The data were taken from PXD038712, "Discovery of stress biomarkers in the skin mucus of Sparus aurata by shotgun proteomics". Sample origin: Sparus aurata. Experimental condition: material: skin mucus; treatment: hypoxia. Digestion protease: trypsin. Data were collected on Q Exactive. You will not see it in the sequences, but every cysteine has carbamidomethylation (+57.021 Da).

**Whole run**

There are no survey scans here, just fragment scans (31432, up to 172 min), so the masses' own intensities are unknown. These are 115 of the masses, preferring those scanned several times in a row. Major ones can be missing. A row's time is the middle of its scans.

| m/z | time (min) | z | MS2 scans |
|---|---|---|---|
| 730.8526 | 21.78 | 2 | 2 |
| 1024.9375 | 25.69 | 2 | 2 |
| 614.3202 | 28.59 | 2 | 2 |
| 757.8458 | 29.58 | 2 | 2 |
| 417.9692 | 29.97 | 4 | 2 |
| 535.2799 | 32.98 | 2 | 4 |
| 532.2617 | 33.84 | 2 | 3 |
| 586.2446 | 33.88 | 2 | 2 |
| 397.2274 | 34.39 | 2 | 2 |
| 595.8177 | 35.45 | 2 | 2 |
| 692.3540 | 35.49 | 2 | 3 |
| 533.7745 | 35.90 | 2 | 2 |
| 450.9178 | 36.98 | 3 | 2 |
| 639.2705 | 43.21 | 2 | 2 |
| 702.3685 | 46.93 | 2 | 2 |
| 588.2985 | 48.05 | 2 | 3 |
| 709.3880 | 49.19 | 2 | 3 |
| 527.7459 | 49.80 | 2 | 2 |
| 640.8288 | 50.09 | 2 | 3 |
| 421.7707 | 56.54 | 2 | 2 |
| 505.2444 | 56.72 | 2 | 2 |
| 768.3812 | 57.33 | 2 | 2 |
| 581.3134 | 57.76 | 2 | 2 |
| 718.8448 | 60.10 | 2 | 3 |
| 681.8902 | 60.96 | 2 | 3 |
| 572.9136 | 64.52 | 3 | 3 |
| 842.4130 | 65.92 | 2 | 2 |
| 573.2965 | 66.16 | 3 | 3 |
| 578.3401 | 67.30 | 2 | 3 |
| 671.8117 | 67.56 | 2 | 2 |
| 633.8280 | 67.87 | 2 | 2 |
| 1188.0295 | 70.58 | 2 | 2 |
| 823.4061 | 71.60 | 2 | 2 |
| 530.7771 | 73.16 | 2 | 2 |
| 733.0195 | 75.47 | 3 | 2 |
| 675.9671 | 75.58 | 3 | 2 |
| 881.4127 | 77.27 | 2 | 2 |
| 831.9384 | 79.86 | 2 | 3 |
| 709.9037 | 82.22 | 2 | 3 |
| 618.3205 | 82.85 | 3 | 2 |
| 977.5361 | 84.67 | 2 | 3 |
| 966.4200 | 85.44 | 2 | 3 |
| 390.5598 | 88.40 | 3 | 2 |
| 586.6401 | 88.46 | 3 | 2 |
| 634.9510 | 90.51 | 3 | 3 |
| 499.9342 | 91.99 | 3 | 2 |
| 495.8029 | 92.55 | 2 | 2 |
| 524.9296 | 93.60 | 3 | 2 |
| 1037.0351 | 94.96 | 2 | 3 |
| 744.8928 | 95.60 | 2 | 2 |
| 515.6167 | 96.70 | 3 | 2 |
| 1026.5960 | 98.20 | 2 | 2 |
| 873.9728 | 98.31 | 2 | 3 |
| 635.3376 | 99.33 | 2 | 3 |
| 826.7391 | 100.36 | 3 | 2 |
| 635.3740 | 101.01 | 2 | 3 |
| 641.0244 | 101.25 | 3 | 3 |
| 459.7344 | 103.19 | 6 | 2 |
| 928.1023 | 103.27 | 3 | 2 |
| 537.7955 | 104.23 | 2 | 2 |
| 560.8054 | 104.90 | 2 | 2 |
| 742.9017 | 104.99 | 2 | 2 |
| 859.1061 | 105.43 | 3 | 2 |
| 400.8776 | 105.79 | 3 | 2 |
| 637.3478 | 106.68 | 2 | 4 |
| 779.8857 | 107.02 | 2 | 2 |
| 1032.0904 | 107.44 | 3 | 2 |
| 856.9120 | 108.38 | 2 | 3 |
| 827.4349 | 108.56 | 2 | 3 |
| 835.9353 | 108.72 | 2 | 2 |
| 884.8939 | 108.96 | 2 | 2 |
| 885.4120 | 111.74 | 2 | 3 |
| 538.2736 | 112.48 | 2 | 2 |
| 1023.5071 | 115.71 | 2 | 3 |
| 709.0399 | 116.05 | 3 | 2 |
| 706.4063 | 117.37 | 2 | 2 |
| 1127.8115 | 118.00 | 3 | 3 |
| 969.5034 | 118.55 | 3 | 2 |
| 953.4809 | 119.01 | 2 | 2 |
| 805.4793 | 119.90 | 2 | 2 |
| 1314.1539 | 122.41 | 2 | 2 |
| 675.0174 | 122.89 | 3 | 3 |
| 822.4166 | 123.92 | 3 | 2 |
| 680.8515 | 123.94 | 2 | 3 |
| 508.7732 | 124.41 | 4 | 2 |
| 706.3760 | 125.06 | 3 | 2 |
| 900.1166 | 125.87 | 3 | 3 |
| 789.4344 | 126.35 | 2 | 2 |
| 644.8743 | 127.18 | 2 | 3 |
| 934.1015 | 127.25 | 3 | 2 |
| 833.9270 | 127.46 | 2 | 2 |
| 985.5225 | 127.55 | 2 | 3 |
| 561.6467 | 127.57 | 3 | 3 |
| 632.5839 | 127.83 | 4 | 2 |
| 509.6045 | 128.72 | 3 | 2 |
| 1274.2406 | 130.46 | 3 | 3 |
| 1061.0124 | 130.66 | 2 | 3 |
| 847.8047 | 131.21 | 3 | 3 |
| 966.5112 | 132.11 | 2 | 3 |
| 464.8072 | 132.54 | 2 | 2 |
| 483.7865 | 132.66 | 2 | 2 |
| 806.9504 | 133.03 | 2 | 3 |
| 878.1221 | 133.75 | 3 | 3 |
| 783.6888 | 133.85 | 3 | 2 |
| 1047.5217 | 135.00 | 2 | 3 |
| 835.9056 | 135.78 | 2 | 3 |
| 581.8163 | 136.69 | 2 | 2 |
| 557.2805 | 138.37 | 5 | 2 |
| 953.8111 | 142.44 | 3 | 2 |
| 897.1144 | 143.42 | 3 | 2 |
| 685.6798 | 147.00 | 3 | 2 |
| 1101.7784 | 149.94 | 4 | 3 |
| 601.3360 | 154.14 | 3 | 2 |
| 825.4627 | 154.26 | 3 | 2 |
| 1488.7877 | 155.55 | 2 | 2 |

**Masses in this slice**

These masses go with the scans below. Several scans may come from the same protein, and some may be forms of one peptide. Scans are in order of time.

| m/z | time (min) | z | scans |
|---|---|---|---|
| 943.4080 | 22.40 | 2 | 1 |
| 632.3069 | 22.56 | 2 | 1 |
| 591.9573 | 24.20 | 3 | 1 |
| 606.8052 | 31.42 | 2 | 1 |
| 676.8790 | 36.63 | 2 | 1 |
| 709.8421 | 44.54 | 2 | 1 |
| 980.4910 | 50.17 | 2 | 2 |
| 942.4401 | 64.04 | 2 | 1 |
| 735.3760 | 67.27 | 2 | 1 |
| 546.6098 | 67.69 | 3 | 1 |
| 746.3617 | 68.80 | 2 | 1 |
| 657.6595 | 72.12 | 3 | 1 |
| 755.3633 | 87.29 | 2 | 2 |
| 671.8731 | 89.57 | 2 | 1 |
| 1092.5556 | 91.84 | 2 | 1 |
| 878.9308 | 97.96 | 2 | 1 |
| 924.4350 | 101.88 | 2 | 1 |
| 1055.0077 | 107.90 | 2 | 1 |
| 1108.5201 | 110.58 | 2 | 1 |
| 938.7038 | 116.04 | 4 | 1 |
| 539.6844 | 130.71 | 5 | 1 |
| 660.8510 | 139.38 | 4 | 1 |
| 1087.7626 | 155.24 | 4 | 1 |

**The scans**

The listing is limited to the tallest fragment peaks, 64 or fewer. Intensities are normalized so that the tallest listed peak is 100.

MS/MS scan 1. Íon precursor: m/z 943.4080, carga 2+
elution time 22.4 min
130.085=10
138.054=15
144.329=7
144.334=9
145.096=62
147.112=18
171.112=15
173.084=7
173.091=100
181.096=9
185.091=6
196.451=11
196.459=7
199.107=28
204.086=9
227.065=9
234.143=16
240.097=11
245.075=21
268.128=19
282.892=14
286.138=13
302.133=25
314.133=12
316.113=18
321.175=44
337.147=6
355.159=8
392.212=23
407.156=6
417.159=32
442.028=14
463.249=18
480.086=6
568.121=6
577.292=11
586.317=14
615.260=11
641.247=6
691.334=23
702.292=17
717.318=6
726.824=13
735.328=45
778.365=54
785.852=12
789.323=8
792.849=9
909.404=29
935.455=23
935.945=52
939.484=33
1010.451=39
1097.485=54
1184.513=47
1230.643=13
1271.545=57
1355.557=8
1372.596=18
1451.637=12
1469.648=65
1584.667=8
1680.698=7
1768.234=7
Labelled peaks:
y1-NH3	130.09
a2	145.10
y1	147.11
int(PT-CO)	171.11
b2	173.09
int(PT-H2O)	181.10
int(PT)	199.11
int(ED-H2O)	227.07
y2	234.14
int(ED)	245.08
int(PTS-H2O)	268.13
int(PTS)	286.14
b3	302.13
int(DPT)	314.13
int(AED)	316.11
y3	321.18
y4	392.21
int(SSTM)	407.16
b4	417.16
y5	463.25
y6	577.29
b6	615.26
y7	691.33
b7	702.29
y15++	735.33
y8	778.37
b8	789.32
y9	909.40
y10	1010.45
y11	1097.49
y12	1184.51
y13	1271.55
y14-NH3	1355.56
y14	1372.60
y15-H2O	1451.64
y15	1469.65
y16	1584.67
Putative peptide: TAEDPTSSSTMSNNAASSK (confidence 0.99)
From: RNA-binding protein 47 (RBM47, A0A671X9A6)

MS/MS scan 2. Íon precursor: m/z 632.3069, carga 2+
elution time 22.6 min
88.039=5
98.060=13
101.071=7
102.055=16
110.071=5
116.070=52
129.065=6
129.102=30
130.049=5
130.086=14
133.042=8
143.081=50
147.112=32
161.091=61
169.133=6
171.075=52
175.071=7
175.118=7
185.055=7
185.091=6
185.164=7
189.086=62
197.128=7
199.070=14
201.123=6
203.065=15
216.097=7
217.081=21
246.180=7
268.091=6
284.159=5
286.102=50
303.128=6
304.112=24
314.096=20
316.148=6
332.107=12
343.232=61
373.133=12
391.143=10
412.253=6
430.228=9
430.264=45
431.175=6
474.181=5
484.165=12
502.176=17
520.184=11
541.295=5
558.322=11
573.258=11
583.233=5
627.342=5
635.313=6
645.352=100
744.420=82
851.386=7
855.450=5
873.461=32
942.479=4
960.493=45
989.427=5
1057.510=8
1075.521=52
Labelled peaks:
imm. D	88.04
imm. Q	101.07
imm. E	102.06
y1-H2O	129.10
y1-NH3	130.09
y1	147.11
a2	161.09
int(PV-CO)	169.13
b2-H2O	171.08
int(DS-CO)	175.07
int(DS-H2O)	185.06
int(SP)	185.09
b2	189.09
int(PV)	197.13
int(TD-H2O)	199.07
int(DS)	203.07
int(SQ)	216.10
int(TD)	217.08
y2	246.18
int(SPV)	284.16
b3-H2O	286.10
int(SQS)	303.13
b3	304.11
int(DSE-H2O)	314.10
int(SEV)	316.15
int(DSE)	332.11
y3	343.23
b4-H2O	373.13
b4	391.14
y4-H2O	412.25
y4	430.26
int(DSEV)	431.18
b5-H2O	502.18
b5	520.18
y5-NH3	541.30
y5	558.32
y6-H2O	627.34
y6	645.35
y7	744.42
y8-H2O	855.45
y8	873.46
y9-H2O	942.48
y9	960.49
y10-H2O	1057.51
y10	1075.52
Putative peptide: STDSEVSQSPVK (confidence 0.99)
From: CCR4-NOT transcription complex subunit 3 (CNOT3, A0A671XBX2)

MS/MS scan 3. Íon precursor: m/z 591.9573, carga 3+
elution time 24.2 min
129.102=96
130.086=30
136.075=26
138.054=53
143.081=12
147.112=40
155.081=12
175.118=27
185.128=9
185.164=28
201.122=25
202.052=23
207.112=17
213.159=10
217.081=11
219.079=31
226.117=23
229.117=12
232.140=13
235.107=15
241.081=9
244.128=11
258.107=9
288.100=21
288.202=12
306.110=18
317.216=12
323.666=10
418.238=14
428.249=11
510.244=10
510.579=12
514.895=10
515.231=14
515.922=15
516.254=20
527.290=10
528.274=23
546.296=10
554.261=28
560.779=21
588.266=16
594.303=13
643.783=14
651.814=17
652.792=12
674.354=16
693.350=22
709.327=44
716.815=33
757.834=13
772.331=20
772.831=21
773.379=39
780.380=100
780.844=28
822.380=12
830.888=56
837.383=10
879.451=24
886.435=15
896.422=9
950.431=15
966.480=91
Labelled peaks:
y1-H2O	129.10
y1-NH3	130.09
y1	147.11
a2	201.12
b2	229.12
y3	317.22
y4-H2O	428.25
y13+++	515.92
y13+++ M+1	516.25
y14+++	554.26
y10++	594.30
y11++	651.81
y12++	709.33
b13++	757.83
y13++	773.38
y14-NH3++	822.38
y14++	830.89
Putative peptide: IDKDDQEVDRNEGLK (confidence 0.98)
From: small monomeric GTPase (RAB18, A0A671V167)

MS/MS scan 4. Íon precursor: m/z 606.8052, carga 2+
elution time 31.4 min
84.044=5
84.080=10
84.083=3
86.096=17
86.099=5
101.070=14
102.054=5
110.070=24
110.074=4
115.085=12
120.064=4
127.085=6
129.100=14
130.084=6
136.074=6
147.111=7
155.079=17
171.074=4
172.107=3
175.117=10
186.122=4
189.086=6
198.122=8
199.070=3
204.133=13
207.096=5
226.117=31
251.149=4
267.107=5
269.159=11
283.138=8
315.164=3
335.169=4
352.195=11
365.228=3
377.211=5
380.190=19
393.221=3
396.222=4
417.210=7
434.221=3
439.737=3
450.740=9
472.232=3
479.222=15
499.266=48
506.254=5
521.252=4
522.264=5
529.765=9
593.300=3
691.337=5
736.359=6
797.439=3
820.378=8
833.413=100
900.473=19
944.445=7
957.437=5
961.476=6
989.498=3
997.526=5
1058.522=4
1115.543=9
Labelled peaks:
imm. E-H2O	84.04
imm. K-NH3	84.08
imm. L/I	86.10
imm. E	102.05
imm. H	110.07
a2	115.09
y1-H2O	129.10
y1-NH3	130.08
y1	147.11
y2-H2O	186.12
y2	204.13
y3-H2O	315.16
a4	365.23
b4	393.22
y4	434.22
y8++	479.22
b5	522.26
b6	593.30
y6	691.34
y7	820.38
y8	957.44
Putative peptide: AAIHEAWTEGK (confidence 0.98)
From: Actinin, alpha 1 (ACTN1, A0A671YEA6)
Probably mixed in: PGPQPMVETTR, charge 2, m/z 606.81; its peaks: b2 155.08, y1 175.12, y3 377.21, b4 380.19, y4 506.25, y6 736.36, y7 833.41, y8 961.48, y9 1058.52, y10 1115.54

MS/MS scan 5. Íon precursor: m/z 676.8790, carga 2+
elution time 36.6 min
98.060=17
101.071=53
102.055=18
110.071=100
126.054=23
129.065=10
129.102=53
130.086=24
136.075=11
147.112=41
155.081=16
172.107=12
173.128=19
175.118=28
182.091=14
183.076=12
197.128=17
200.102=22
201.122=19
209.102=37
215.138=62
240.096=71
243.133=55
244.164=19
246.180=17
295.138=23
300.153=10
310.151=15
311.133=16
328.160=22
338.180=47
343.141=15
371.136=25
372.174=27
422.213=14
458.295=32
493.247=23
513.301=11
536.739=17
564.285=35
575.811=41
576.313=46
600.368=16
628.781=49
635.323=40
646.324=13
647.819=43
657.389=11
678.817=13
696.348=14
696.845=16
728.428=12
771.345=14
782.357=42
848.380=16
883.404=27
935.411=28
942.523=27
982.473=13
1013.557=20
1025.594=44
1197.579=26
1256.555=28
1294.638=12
Labelled peaks:
a1	101.07
y1-H2O	129.10
y1-NH3	130.09
y1	147.11
a2	172.11
b2-H2O	182.09
b2-NH3	183.08
b2	200.10
b3-H2O	310.15
b3-NH3	311.13
b3	328.16
y4	458.30
y10++	513.30
y6	600.37
y7	728.43
y10	1025.59
Putative peptide: QAQPTVQAAPTIK (confidence 0.99)
From: HEAT repeat-containing protein 5B (HEATR5B, A0A671VDE9)
Probably mixed in: HAAAAAAAPPPGTELANNPER, charge 3, m/z 676.01; its peaks: y1 175.12, b2 209.10, b5 422.21, b6 493.25, b7 564.29, b8 635.32, y11 1197.58, y12 1294.64

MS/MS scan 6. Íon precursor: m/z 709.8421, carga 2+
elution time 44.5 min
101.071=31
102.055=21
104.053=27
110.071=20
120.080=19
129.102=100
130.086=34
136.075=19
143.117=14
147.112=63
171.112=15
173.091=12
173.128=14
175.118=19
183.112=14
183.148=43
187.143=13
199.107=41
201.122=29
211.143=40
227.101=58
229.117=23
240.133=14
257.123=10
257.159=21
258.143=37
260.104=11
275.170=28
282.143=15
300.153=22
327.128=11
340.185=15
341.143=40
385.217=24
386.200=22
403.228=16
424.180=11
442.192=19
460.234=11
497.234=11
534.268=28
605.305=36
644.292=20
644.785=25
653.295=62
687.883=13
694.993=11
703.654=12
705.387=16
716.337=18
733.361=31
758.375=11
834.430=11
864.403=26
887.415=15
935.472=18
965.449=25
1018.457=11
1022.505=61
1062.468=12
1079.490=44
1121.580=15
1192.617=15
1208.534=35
Labelled peaks:
imm. Q	101.07
imm. E	102.06
imm. M	104.05
y1-H2O	129.10
y1-NH3	130.09
y1	147.11
a2	183.15
int(PE-CO)	199.11
b2	211.14
int(PE)	227.10
int(QQ)	257.12
y2-H2O	257.16
y2-NH3	258.14
int(MQ)	260.10
y2	275.17
b3	340.19
int(PEN)	341.14
y3-H2O	385.22
y3-NH3	386.20
y3	403.23
int(PENT)	442.19
y4	534.27
y5	605.31
y11-H2O++	644.29
y11-NH3++	644.79
y11++	653.30
y6-NH3	716.34
y6	733.36
y7	864.40
y8	965.45
y9-NH3	1062.47
y9	1079.49
y10	1208.53
Putative peptide: LPENTMQAMQQK (confidence 0.99)
From: Actinin, alpha 1 (ACTN1, A0A671YEA6)

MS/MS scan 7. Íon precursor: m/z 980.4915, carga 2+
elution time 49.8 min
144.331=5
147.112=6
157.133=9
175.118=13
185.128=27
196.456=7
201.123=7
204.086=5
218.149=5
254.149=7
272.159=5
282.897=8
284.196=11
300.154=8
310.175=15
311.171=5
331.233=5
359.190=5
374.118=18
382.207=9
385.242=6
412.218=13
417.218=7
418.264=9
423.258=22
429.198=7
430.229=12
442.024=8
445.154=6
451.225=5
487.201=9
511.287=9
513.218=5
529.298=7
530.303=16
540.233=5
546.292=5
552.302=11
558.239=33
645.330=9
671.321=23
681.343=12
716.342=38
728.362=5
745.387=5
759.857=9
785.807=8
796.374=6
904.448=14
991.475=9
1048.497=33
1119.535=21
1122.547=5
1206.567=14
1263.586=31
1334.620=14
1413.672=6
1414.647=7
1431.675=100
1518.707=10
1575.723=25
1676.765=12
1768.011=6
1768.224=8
Labelled peaks: none made
Putative peptide: unknown

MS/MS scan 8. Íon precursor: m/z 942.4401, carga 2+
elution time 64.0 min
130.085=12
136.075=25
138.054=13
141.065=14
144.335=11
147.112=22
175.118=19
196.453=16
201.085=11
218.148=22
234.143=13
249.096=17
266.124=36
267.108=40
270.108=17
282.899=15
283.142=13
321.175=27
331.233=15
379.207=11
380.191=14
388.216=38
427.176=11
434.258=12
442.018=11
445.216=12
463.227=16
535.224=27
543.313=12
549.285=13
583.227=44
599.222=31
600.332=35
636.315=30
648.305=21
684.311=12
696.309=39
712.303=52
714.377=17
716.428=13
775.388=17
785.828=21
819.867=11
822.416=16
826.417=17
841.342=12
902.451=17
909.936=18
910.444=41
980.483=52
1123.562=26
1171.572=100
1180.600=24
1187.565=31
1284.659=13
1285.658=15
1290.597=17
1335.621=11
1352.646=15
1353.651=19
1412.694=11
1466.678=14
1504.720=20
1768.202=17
Labelled peaks: none made
Putative peptide: unassigned

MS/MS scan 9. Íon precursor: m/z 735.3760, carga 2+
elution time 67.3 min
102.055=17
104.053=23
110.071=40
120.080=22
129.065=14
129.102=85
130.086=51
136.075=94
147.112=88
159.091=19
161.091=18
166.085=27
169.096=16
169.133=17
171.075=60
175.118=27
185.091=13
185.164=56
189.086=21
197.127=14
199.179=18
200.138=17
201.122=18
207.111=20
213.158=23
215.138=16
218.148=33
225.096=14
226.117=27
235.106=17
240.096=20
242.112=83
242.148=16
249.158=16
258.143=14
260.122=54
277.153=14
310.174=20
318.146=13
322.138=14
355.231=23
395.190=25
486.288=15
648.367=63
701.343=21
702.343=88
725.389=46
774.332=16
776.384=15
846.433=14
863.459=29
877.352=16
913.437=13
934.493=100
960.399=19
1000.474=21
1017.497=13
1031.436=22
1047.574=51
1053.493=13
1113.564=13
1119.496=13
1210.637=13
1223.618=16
Labelled peaks:
imm. E	102.06
imm. M	104.05
y1	175.12
b3	318.15
y6	725.39
y8-H2O	934.49
y11	1223.62
Putative peptide: VM[Oxidation]AAENIPENPLR (confidence 0.90)
From: Signal transducer and activator of transcription (STAT1, A0A671XHP9)

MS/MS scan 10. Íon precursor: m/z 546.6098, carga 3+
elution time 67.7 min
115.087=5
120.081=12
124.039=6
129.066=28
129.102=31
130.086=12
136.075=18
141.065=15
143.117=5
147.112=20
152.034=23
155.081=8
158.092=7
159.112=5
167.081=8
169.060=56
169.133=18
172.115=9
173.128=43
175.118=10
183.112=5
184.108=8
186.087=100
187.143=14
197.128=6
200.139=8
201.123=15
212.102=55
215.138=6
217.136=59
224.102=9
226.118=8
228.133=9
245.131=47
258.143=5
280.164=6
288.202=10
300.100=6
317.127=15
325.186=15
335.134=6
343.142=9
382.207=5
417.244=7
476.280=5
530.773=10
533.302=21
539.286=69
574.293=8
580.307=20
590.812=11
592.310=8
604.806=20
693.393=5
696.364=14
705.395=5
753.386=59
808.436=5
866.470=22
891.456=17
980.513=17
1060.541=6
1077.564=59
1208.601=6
Labelled peaks:
y1-H2O	129.10
y1-NH3	130.09
imm. Y	136.08
y1	147.11
a2	158.09
b2-NH3	169.06
int(PN-CO)	184.11
b2	186.09
int(NI-CO)	200.14
int(PN)	212.10
int(ML-CO)	217.14
int(NI)	228.13
int(ML)	245.13
b3-NH3	300.10
b3	317.13
int(PNI)	325.19
int(MPN)	343.14
int(PNIG)	382.21
y4	476.28
y10-NH3++	530.77
y5	533.30
y10++	539.29
y11++	604.81
y6	696.36
y7	753.39
y8	866.47
y9	980.51
y10-NH3	1060.54
y10	1077.56
y11	1208.60
Putative peptide: GQMLMPNIGYGSNKK (confidence 0.99)
From: 60S ribosomal protein L32 (rpl32, A0A671Y5Y9)

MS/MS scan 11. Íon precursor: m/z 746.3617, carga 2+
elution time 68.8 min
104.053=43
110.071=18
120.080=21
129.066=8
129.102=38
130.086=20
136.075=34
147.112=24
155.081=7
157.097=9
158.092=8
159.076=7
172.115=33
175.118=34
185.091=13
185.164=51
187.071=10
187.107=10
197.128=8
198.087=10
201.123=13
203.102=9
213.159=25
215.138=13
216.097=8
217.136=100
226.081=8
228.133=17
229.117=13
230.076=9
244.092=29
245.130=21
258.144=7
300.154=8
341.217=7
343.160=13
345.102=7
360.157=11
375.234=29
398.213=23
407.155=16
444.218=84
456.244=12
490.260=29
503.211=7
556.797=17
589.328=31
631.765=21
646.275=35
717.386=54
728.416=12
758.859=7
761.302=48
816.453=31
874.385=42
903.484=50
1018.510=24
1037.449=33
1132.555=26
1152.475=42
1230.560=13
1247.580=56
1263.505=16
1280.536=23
Labelled peaks:
imm. M	104.05
y1-NH3	158.09
y1	175.12
a2	217.14
b2	245.13
int(LDN)	343.16
int(DND)	345.10
b3	360.16
y3	375.23
y4	490.26
y5	589.33
y6	717.39
y7	816.45
y8	903.48
y9	1018.51
y10	1132.56
y11-NH3	1230.56
y11	1247.58
Putative peptide: MLDNDSVQVDSIR (confidence 0.99)
From: CCR4-NOT transcription complex subunit 3 (CNOT3, A0A671XBX2)

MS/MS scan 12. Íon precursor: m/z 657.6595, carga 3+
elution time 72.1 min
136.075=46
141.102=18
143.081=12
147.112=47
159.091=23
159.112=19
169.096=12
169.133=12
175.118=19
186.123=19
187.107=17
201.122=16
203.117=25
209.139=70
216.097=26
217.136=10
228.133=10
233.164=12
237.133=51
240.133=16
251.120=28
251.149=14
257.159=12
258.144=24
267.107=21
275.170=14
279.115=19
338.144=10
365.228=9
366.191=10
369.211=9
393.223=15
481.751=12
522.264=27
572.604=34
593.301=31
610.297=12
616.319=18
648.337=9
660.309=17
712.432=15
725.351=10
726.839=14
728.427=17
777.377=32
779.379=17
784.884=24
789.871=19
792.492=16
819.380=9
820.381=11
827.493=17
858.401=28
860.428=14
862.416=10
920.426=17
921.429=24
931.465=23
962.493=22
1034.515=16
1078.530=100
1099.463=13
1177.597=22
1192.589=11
Relative to scan 4, this peptide measures about 758.36 Da heavier. Shared peaks include that scan's b4, b5, b6 and y1. Shifted by that mass, divided by the ion's charge: scan 4's y2 to 962.49 (y8 here), y4 to 1192.59 (y10 here), y8++ to 858.40 (y14++ here).
Labelled peaks:
b2	143.08
y1	147.11
imm. W	159.09
y2-H2O	257.16
y2-NH3	258.14
y2	275.17
int(HEA)	338.14
a4	365.23
b4	393.22
y8++	481.75
b5	522.26
y14+++	572.60
b6	593.30
y15+++	610.30
y5	648.34
y12++	725.35
b13++	726.84
y6	777.38
b7	779.38
y13++	789.87
y14++	858.40
b8-H2O	862.42
y8	962.49
y10	1192.59
Putative peptide: AAIHEAWTEGKEEMLQK (confidence 0.99)
From: Actinin, alpha 1 (ACTN1, A0A671YEA6)

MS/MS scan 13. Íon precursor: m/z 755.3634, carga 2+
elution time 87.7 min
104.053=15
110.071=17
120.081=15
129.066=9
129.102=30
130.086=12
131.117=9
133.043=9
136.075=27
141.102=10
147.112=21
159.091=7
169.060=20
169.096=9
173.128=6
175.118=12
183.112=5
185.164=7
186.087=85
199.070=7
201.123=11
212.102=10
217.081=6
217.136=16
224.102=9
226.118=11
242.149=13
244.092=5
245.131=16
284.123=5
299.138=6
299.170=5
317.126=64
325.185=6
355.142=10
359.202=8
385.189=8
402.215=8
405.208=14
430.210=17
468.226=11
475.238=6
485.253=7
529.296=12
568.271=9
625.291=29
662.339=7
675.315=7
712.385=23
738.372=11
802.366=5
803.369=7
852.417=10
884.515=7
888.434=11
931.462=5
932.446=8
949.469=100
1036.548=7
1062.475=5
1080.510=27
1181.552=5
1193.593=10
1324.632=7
Relative to scan 10, the neutral mass is about 128.10 Da lighter. The peaks in common include scan 10's b2, b3 and y1. Shifted by that mass: scan 10's y5 to 405.21 (y4 here), y6 to 568.27 (y5 here), y7 to 625.29 (y6 here), y8 to 738.37 (y7 here), y9 to 852.42 (y8 here).
Labelled peaks:
imm. M	104.05
y1-H2O	129.10
y1-NH3	130.09
imm. Y	136.08
y1	147.11
b2-NH3	169.06
b2	186.09
int(PN)	212.10
int(ML-CO)	217.14
int(ML)	245.13
b3	317.13
int(PNI)	325.19
a4	402.22
y4	405.21
b4	430.21
y9++	475.24
y5	568.27
y6	625.29
y7	738.37
y8	852.42
y9-H2O	931.46
y9-NH3	932.45
y9	949.47
y10	1080.51
y11	1193.59
y12	1324.63
Putative peptide: GQMLMPNIGYGSNK (confidence 0.99)
From: 60S ribosomal protein L32 (rpl32, A0A671Y5Y9)

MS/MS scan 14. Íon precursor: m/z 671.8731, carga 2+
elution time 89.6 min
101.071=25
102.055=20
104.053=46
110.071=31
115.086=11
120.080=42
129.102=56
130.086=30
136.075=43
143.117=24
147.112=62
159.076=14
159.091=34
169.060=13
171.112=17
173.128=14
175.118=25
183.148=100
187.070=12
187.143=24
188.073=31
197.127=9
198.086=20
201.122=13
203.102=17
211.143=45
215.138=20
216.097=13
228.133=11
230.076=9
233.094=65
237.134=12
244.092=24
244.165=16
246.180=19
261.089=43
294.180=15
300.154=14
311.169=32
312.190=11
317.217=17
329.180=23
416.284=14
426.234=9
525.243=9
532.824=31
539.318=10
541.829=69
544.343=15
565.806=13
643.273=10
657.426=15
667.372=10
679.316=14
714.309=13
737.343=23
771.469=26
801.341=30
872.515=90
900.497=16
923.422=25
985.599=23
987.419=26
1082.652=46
Labelled peaks:
imm. Q	101.07
imm. E	102.06
imm. M	104.05
y1-H2O	129.10
y1-NH3	130.09
y1	147.11
a2	233.09
y2	246.18
b2	261.09
int(PLT-H2O)	294.18
int(LTN-H2O)	311.17
int(PLT)	312.19
y3	317.22
int(LTN)	329.18
y4	416.28
int(PLTN)	426.23
y10-H2O++	532.82
int(PLTNL)	539.32
y10++	541.83
y5	544.34
y6	657.43
int(PLTNLQ)	667.37
y7	771.47
y8	872.52
y9	985.60
y10	1082.65
Putative peptide: MEPLTNLQVAVK (confidence 0.99)
From: AP complex subunit beta (AP1B1, A0A671V489)

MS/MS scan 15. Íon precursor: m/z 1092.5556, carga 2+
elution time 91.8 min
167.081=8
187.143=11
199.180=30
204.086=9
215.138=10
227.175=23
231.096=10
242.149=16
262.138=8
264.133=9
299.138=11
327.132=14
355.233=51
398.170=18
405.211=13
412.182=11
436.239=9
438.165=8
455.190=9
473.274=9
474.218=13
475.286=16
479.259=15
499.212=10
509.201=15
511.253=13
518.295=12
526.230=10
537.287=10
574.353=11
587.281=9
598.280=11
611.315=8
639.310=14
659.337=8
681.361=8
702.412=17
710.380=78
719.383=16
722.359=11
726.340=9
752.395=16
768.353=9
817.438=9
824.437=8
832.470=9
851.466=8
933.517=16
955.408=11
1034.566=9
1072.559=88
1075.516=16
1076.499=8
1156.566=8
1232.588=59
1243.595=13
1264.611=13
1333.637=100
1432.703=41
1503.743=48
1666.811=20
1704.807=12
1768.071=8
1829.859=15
Labelled peaks:
a2	199.18
b2	227.18
int(LQ)	242.15
int(YY-CO)	299.14
int(YY)	327.13
b3	355.23
int(YYA)	398.17
int(LQY)	405.21
int(QYY)	455.19
y4	475.29
int(PASDQ)	499.21
b4	518.30
int(QYYA)	526.23
y5	574.35
int(PASDQV)	598.28
b5	681.36
y6	702.41
b6	752.40
y7	817.44
b7	851.47
y10	1072.56
y11	1232.59
y12	1333.64
y13	1432.70
y14	1503.74
y15	1666.81
y16	1829.86
Putative peptide: ILQYYAVTCPASDQVQTVK (confidence 0.99)
From: Myosin Ic, paralog b (MYO1C, A0A671Y6T2)

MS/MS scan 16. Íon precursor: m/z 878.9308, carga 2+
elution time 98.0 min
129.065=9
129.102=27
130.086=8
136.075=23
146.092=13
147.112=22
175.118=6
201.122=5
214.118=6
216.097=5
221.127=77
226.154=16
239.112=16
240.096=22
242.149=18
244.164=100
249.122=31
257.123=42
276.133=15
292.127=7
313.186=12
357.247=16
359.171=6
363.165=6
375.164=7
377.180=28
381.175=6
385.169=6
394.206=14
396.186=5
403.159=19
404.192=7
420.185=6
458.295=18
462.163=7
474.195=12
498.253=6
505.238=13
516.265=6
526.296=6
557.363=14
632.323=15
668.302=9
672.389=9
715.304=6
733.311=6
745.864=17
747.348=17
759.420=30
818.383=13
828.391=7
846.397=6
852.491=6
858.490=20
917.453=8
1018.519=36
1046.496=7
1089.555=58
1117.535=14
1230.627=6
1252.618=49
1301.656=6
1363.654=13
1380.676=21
Labelled peaks:
y1-H2O	129.10
y1-NH3	130.09
imm. Y	136.08
y1	147.11
int(VT)	201.12
a2	221.13
y2-H2O	226.15
y2	244.16
b2	249.12
int(QQ)	257.12
int(FQ)	276.13
int(QY)	292.13
y3	357.25
b3-H2O	359.17
int(QYA)	363.17
b3	377.18
int(FQQ)	404.19
int(QQY)	420.19
y4	458.30
int(CVSD)	462.16
b4	505.24
y5	557.36
b5	668.30
y6	672.39
y13-H2O++	745.86
y7	759.42
y8	858.49
y9	1018.52
y10	1089.56
y11	1252.62
y12-NH3	1363.65
y12	1380.68
Putative peptide: TFQQYACVSDVTLPK (confidence 0.99)
From: Annexin (LOC115592787, A0A671XRZ8)

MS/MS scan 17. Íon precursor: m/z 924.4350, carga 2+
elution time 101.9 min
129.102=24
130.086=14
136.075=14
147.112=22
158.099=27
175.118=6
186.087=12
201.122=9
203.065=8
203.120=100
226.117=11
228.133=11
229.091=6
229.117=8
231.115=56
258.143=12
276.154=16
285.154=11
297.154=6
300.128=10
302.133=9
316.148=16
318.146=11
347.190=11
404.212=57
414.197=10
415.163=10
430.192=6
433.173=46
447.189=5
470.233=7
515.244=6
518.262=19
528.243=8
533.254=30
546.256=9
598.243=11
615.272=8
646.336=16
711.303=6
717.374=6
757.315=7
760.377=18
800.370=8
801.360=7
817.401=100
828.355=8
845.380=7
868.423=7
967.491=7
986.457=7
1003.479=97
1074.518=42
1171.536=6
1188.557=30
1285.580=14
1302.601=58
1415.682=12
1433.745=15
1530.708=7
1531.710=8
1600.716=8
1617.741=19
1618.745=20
Labelled peaks:
y1-H2O	129.10
y1-NH3	130.09
y1	147.11
int(NA)	186.09
int(DI-CO)	201.12
int(SD)	203.07
a2	203.12
int(IN)	228.13
int(NN)	229.09
int(DI)	229.12
b2	231.12
y2-H2O	258.14
y2	276.15
int(GNL)	285.15
int(NNA)	300.13
int(VSD)	302.13
int(SDI)	316.15
b3	318.15
y3	347.19
y4	404.21
int(GNLE)	414.20
b4-H2O	415.16
int(SDIN)	430.19
b4	433.17
y5-H2O	515.24
a5	518.26
b5-H2O	528.24
y5	533.25
b5	546.26
y6	646.34
b7-NH3	757.32
y7	760.38
y8-NH3	800.37
y8	817.40
b8-NH3	828.36
b8	845.38
y9-NH3	986.46
y9	1003.48
y10	1074.52
y11-NH3	1171.54
y11	1188.56
y12-NH3	1285.58
y12	1302.60
y13	1415.68
y14	1530.71
y14 M+1	1531.71
y15-NH3	1600.72
y15	1617.74
y15 M+1	1618.75
Putative peptide: MVSDINNAWGNLEGAEK (confidence 0.99)
From: Actinin, alpha 1 (ACTN1, A0A671YEA6)

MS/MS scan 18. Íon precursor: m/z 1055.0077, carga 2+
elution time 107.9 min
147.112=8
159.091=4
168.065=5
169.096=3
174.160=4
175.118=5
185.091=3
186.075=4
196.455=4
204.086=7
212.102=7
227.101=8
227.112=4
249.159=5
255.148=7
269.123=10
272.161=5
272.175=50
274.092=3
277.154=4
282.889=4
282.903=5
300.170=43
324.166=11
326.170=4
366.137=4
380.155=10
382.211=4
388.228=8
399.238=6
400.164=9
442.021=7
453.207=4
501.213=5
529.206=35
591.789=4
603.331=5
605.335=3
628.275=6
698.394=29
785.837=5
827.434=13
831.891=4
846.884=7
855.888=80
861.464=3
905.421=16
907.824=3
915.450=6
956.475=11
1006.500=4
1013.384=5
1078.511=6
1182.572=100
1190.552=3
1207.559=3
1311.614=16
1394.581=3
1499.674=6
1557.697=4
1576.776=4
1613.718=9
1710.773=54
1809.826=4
Labelled peaks:
imm. W	159.09
y1	175.12
int(PN)	212.10
int(EP)	227.10
int(PGGG)	269.12
a2	272.18
b2	300.17
y4	388.23
b3	399.24
int(PGGGM)	400.16
int(PGGGME)	529.21
y11++	591.79
y7	698.39
y8	827.43
y17-H2O++	846.88
y17++	855.89
y18++	905.42
y9	956.48
y11	1182.57
y12	1311.61
y14	1499.67
y16	1613.72
y17	1710.77
y18	1809.83
Putative peptide: WIVPGGGMEPEEEPNVAAAR (confidence 0.99)
From: diphosphoinositol-polyphosphate diphosphatase (NUDT3, A0A671YT30)

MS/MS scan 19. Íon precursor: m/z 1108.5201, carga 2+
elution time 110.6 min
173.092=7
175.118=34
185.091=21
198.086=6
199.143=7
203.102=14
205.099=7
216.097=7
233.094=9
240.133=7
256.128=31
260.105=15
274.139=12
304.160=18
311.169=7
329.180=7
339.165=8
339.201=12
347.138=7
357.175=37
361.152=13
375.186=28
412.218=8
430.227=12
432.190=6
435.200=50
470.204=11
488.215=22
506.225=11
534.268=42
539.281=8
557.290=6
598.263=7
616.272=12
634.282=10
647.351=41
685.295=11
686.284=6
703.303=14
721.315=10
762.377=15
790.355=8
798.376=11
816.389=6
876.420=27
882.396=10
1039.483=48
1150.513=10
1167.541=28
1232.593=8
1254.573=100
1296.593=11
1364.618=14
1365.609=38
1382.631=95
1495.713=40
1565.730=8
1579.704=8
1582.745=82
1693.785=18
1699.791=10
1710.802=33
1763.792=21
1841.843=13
Labelled peaks:
int(TA)	173.09
y1	175.12
b2-H2O	185.09
int(QS-H2O)	198.09
b2	203.10
int(TM-CO)	205.10
int(QS)	216.10
int(TM)	233.09
b3-H2O	256.13
int(MQ)	260.11
b3	274.14
y2	304.16
int(QSI-H2O)	311.17
int(QSI)	329.18
int(MQS)	347.14
b4-H2O	357.18
int(TMQ)	361.15
b4	375.19
int(ATMQ)	432.19
y3	435.20
b5-H2O	488.22
b5	506.23
y4	534.27
b6-H2O	616.27
b6	634.28
y5	647.35
b7-H2O	703.30
b7	721.32
y6	762.38
b8-H2O	816.39
y7	876.42
y8	1039.48
y9-NH3	1150.51
y9	1167.54
y10	1254.57
y11-H2O	1364.62
y11-NH3	1365.61
y11	1382.63
y12	1495.71
y13-NH3	1565.73
y13	1582.75
y14-NH3	1693.79
y14	1710.80
y15	1841.84
Putative peptide: TTATMQSIQSQYNDIVMER (confidence 0.75)

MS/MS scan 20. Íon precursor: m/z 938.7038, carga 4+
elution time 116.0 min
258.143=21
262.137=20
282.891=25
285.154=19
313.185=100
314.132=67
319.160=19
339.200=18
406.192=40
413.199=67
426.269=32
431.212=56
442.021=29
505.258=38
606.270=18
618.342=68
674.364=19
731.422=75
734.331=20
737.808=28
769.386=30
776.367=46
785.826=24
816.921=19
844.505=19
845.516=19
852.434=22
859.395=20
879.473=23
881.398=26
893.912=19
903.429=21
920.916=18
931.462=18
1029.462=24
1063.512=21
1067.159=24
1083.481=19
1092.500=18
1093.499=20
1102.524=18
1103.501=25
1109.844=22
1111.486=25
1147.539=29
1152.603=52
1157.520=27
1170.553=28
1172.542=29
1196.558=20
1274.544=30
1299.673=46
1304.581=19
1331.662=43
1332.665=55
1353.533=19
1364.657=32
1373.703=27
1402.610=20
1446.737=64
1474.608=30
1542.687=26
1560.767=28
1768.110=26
Labelled peaks:
y2	262.14
b3	313.19
y3	319.16
y4	406.19
b4	426.27
y5	505.26
y6	618.34
y7	731.42
y8	844.51
y8 M+1	845.52
b8-NH3	852.43
b15++	903.43
y31+++	1170.55
y23-NH3++	1304.58
y13	1331.66
y13 M+1	1332.67
y27++	1542.69
Putative peptide: LQALQISDEKEEEEYEKEEVGEDGEIILVSGDK picked at isotope +1 (confidence 0.85) / LQALQ[Deamidated]ISDEKEEEEYEKEEVGEDGEIILVSGDK (confidence 0.05)
A deamidated peptide is hard to tell from a heavier isotope of the unmodified one.
From: Carnitine deficiency-associated gene expressed in ventricle 3 (CDV3, A0A671XH40)

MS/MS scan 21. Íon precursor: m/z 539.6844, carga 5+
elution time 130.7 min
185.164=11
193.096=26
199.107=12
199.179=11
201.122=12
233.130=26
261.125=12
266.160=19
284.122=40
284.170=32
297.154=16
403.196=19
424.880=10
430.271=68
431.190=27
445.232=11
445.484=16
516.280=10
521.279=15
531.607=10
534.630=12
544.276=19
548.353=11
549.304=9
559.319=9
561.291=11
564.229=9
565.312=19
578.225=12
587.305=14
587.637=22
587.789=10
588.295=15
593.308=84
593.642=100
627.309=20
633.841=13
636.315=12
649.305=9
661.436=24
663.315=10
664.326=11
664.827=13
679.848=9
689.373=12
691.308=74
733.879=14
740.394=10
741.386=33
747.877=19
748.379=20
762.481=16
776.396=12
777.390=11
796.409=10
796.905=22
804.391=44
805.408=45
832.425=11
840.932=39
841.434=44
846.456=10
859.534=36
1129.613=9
Labelled peaks:
a2	233.13
b2	261.13
y2-H2O	266.16
int(PAD)	284.12
y2	284.17
int(PAQ)	297.15
int(PADF)	431.19
int(PADFL)	544.28
y9++	565.31
y15+++	593.31
y15+++ M+1	593.64
b6-CH4SO	627.31
y10++	633.84
int(PAQSQH)	649.31
a6	663.32
b6	691.31
b7-CH4SO	740.39
y12++	741.39
a7	776.40
y13-H2O++	796.41
y13-NH3++	796.91
b7	804.39
y13++	805.41
y14-NH3++	832.43
y14++	840.93
y14++ M+1	841.43
y9	1129.61
Putative peptide: M[Oxidation]IPADFLIPAQSQHPIRDNLHHK (confidence 0.90)
From: Glucose-6-phosphate isomerase (GPI, A0A671TGH4)

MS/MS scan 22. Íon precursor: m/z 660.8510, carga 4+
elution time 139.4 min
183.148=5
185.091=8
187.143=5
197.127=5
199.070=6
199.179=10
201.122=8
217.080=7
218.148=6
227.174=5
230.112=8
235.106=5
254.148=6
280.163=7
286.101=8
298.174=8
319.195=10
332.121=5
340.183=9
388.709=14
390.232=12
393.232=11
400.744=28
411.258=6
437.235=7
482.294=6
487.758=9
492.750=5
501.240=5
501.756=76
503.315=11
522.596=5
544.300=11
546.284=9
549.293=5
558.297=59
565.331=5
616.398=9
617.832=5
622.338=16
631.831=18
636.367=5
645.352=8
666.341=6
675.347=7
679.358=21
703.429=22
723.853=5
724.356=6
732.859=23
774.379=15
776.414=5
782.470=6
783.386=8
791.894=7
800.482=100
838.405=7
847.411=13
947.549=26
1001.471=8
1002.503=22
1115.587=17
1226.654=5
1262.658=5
Labelled peaks:
int(PS)	185.09
int(DT-H2O)	199.07
int(LL-CO)	199.18
y2-NH3	201.12
int(DT)	217.08
y2	218.15
int(LL)	227.17
int(TQ)	230.11
int(FS)	235.11
int(PSL-H2O)	280.16
int(PSL)	298.17
y3	319.20
b6++	340.18
b7++	388.71
y4	390.23
b3	393.23
y8++	400.74
int(PSLL)	411.26
b8++	437.24
int(PSLLA)	482.29
b9-H2O++	492.75
b9++	501.76
y5	503.32
b14+++	522.60
b10-H2O++	549.29
b10++	558.30
y6	616.40
b5	622.34
b11++	631.83
b12-H2O++	666.34
b12++	675.35
b6	679.36
y7	703.43
b13-H2O++	723.85
b13-H2O++ M+1	724.36
b13++	732.86
b14-H2O++	774.38
b7	776.41
y8-H2O	782.47
b14++	783.39
y8	800.48
b15-H2O++	838.41
b15++	847.41
y9	947.55
b9	1002.50
b10	1115.59
b11	1262.66
Putative peptide: RVHTQGPPEIFSDTQFPSLLATAK (confidence 0.99)
From: Carnitine deficiency-associated gene expressed in ventricle 3 (CDV3, A0A671XH40)

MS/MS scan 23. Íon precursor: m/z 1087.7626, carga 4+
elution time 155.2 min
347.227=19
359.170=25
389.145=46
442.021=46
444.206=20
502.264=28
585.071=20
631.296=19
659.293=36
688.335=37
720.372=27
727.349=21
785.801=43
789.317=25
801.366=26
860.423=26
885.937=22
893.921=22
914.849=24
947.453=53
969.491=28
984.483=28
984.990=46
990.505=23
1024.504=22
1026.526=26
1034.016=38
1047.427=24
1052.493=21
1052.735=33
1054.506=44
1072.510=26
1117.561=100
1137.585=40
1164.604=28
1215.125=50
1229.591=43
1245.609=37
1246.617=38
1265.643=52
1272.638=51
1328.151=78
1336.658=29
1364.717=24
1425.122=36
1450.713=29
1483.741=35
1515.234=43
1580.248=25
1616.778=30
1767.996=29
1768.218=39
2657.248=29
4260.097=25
Labelled peaks:
int(PFN)	359.17
int(MEGA)	389.15
y5	688.34
b7	801.37
y7	860.42
y8	947.45
y17++	984.48
y17++ M+1	984.99
y18++	1034.02
y10	1117.56
y11	1245.61
y11 M+1	1246.62
y27++	1580.25
y14	1616.78
Putative peptide: AAPFNNWMEGAMEDLQDTFIVHTIEEIQGLSTAHEQFK (confidence 0.90)
From: Actinin, alpha 1 (ACTN1, A0A671YEA6)

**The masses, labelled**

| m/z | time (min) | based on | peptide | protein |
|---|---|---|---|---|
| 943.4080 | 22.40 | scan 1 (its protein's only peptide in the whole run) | TAEDPTSSSTMSNNAASSK | RBM47 (rests on one peptide) |
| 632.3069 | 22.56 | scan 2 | STDSEVSQSPVK | CNOT3 |
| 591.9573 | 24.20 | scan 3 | IDKDDQEVDRNEGLK | RAB18 |
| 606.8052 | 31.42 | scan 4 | AAIHEAWTEGK | ACTN1 |
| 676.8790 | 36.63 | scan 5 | QAQPTVQAAPTIK | HEATR5B |
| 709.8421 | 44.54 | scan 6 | LPENTMQAMQQK | ACTN1 |
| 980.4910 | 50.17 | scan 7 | not assigned | - |
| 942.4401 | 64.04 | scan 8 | not assigned | - |
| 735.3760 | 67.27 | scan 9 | VM[Oxidation]AAENIPENPLR | STAT1 |
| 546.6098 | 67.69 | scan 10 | GQMLMPNIGYGSNKK | rpl32 |
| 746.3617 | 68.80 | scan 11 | MLDNDSVQVDSIR | CNOT3 |
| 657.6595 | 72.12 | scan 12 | AAIHEAWTEGKEEMLQK | ACTN1 |
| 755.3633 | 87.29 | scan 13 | GQMLMPNIGYGSNK | rpl32 |
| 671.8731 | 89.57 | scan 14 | MEPLTNLQVAVK | AP1B1 |
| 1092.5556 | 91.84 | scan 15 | ILQYYAVTCPASDQVQTVK | MYO1C |
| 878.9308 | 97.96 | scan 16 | TFQQYACVSDVTLPK | Annexin (A0A671XRZ8) |
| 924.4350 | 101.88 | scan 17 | MVSDINNAWGNLEGAEK | ACTN1 |
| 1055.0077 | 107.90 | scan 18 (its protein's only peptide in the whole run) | WIVPGGGMEPEEEPNVAAAR | NUDT3 (rests on one peptide) |
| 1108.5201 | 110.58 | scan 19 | TTATMQSIQSQYNDIVMER (uncertain) | - |
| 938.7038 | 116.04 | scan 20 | LQALQISDEKEEEEYEKEEVGEDGEIILVSGDK picked at isotope +1 | CDV3 |
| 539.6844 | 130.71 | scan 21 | M[Oxidation]IPADFLIPAQSQHPIRDNLHHK | GPI |
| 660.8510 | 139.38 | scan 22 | RVHTQGPPEIFSDTQFPSLLATAK | CDV3 |
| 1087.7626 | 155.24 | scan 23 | AAPFNNWMEGAMEDLQDTFIVHTIEEIQGLSTAHEQFK | ACTN1 |

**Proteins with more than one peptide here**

- Scans 2 and 11: 2 peptides of CCR4-NOT transcription complex subunit 3 (CNOT3, A0A671XBX2). These scans cover residues 203-215 and 305-316 of its 963 residues.
- Scans 4, 6, 12, 17 and 23: 5 peptides of Actinin, alpha 1 (ACTN1, A0A671YEA6). These scans cover residues 301-312, 360-376, 403-419 and 518-555 of its 914 residues.
- Scans 10 and 13: 2 peptides of 60S ribosomal protein L32 (rpl32, A0A671Y5Y9). These scans cover residues 51-65 of its 135 residues.
- Scans 20 and 22: 2 peptides of Carnitine deficiency-associated gene expressed in ventricle 3 (CDV3, A0A671XH40). These scans cover residues 82-114 and 164-187 of its 234 residues.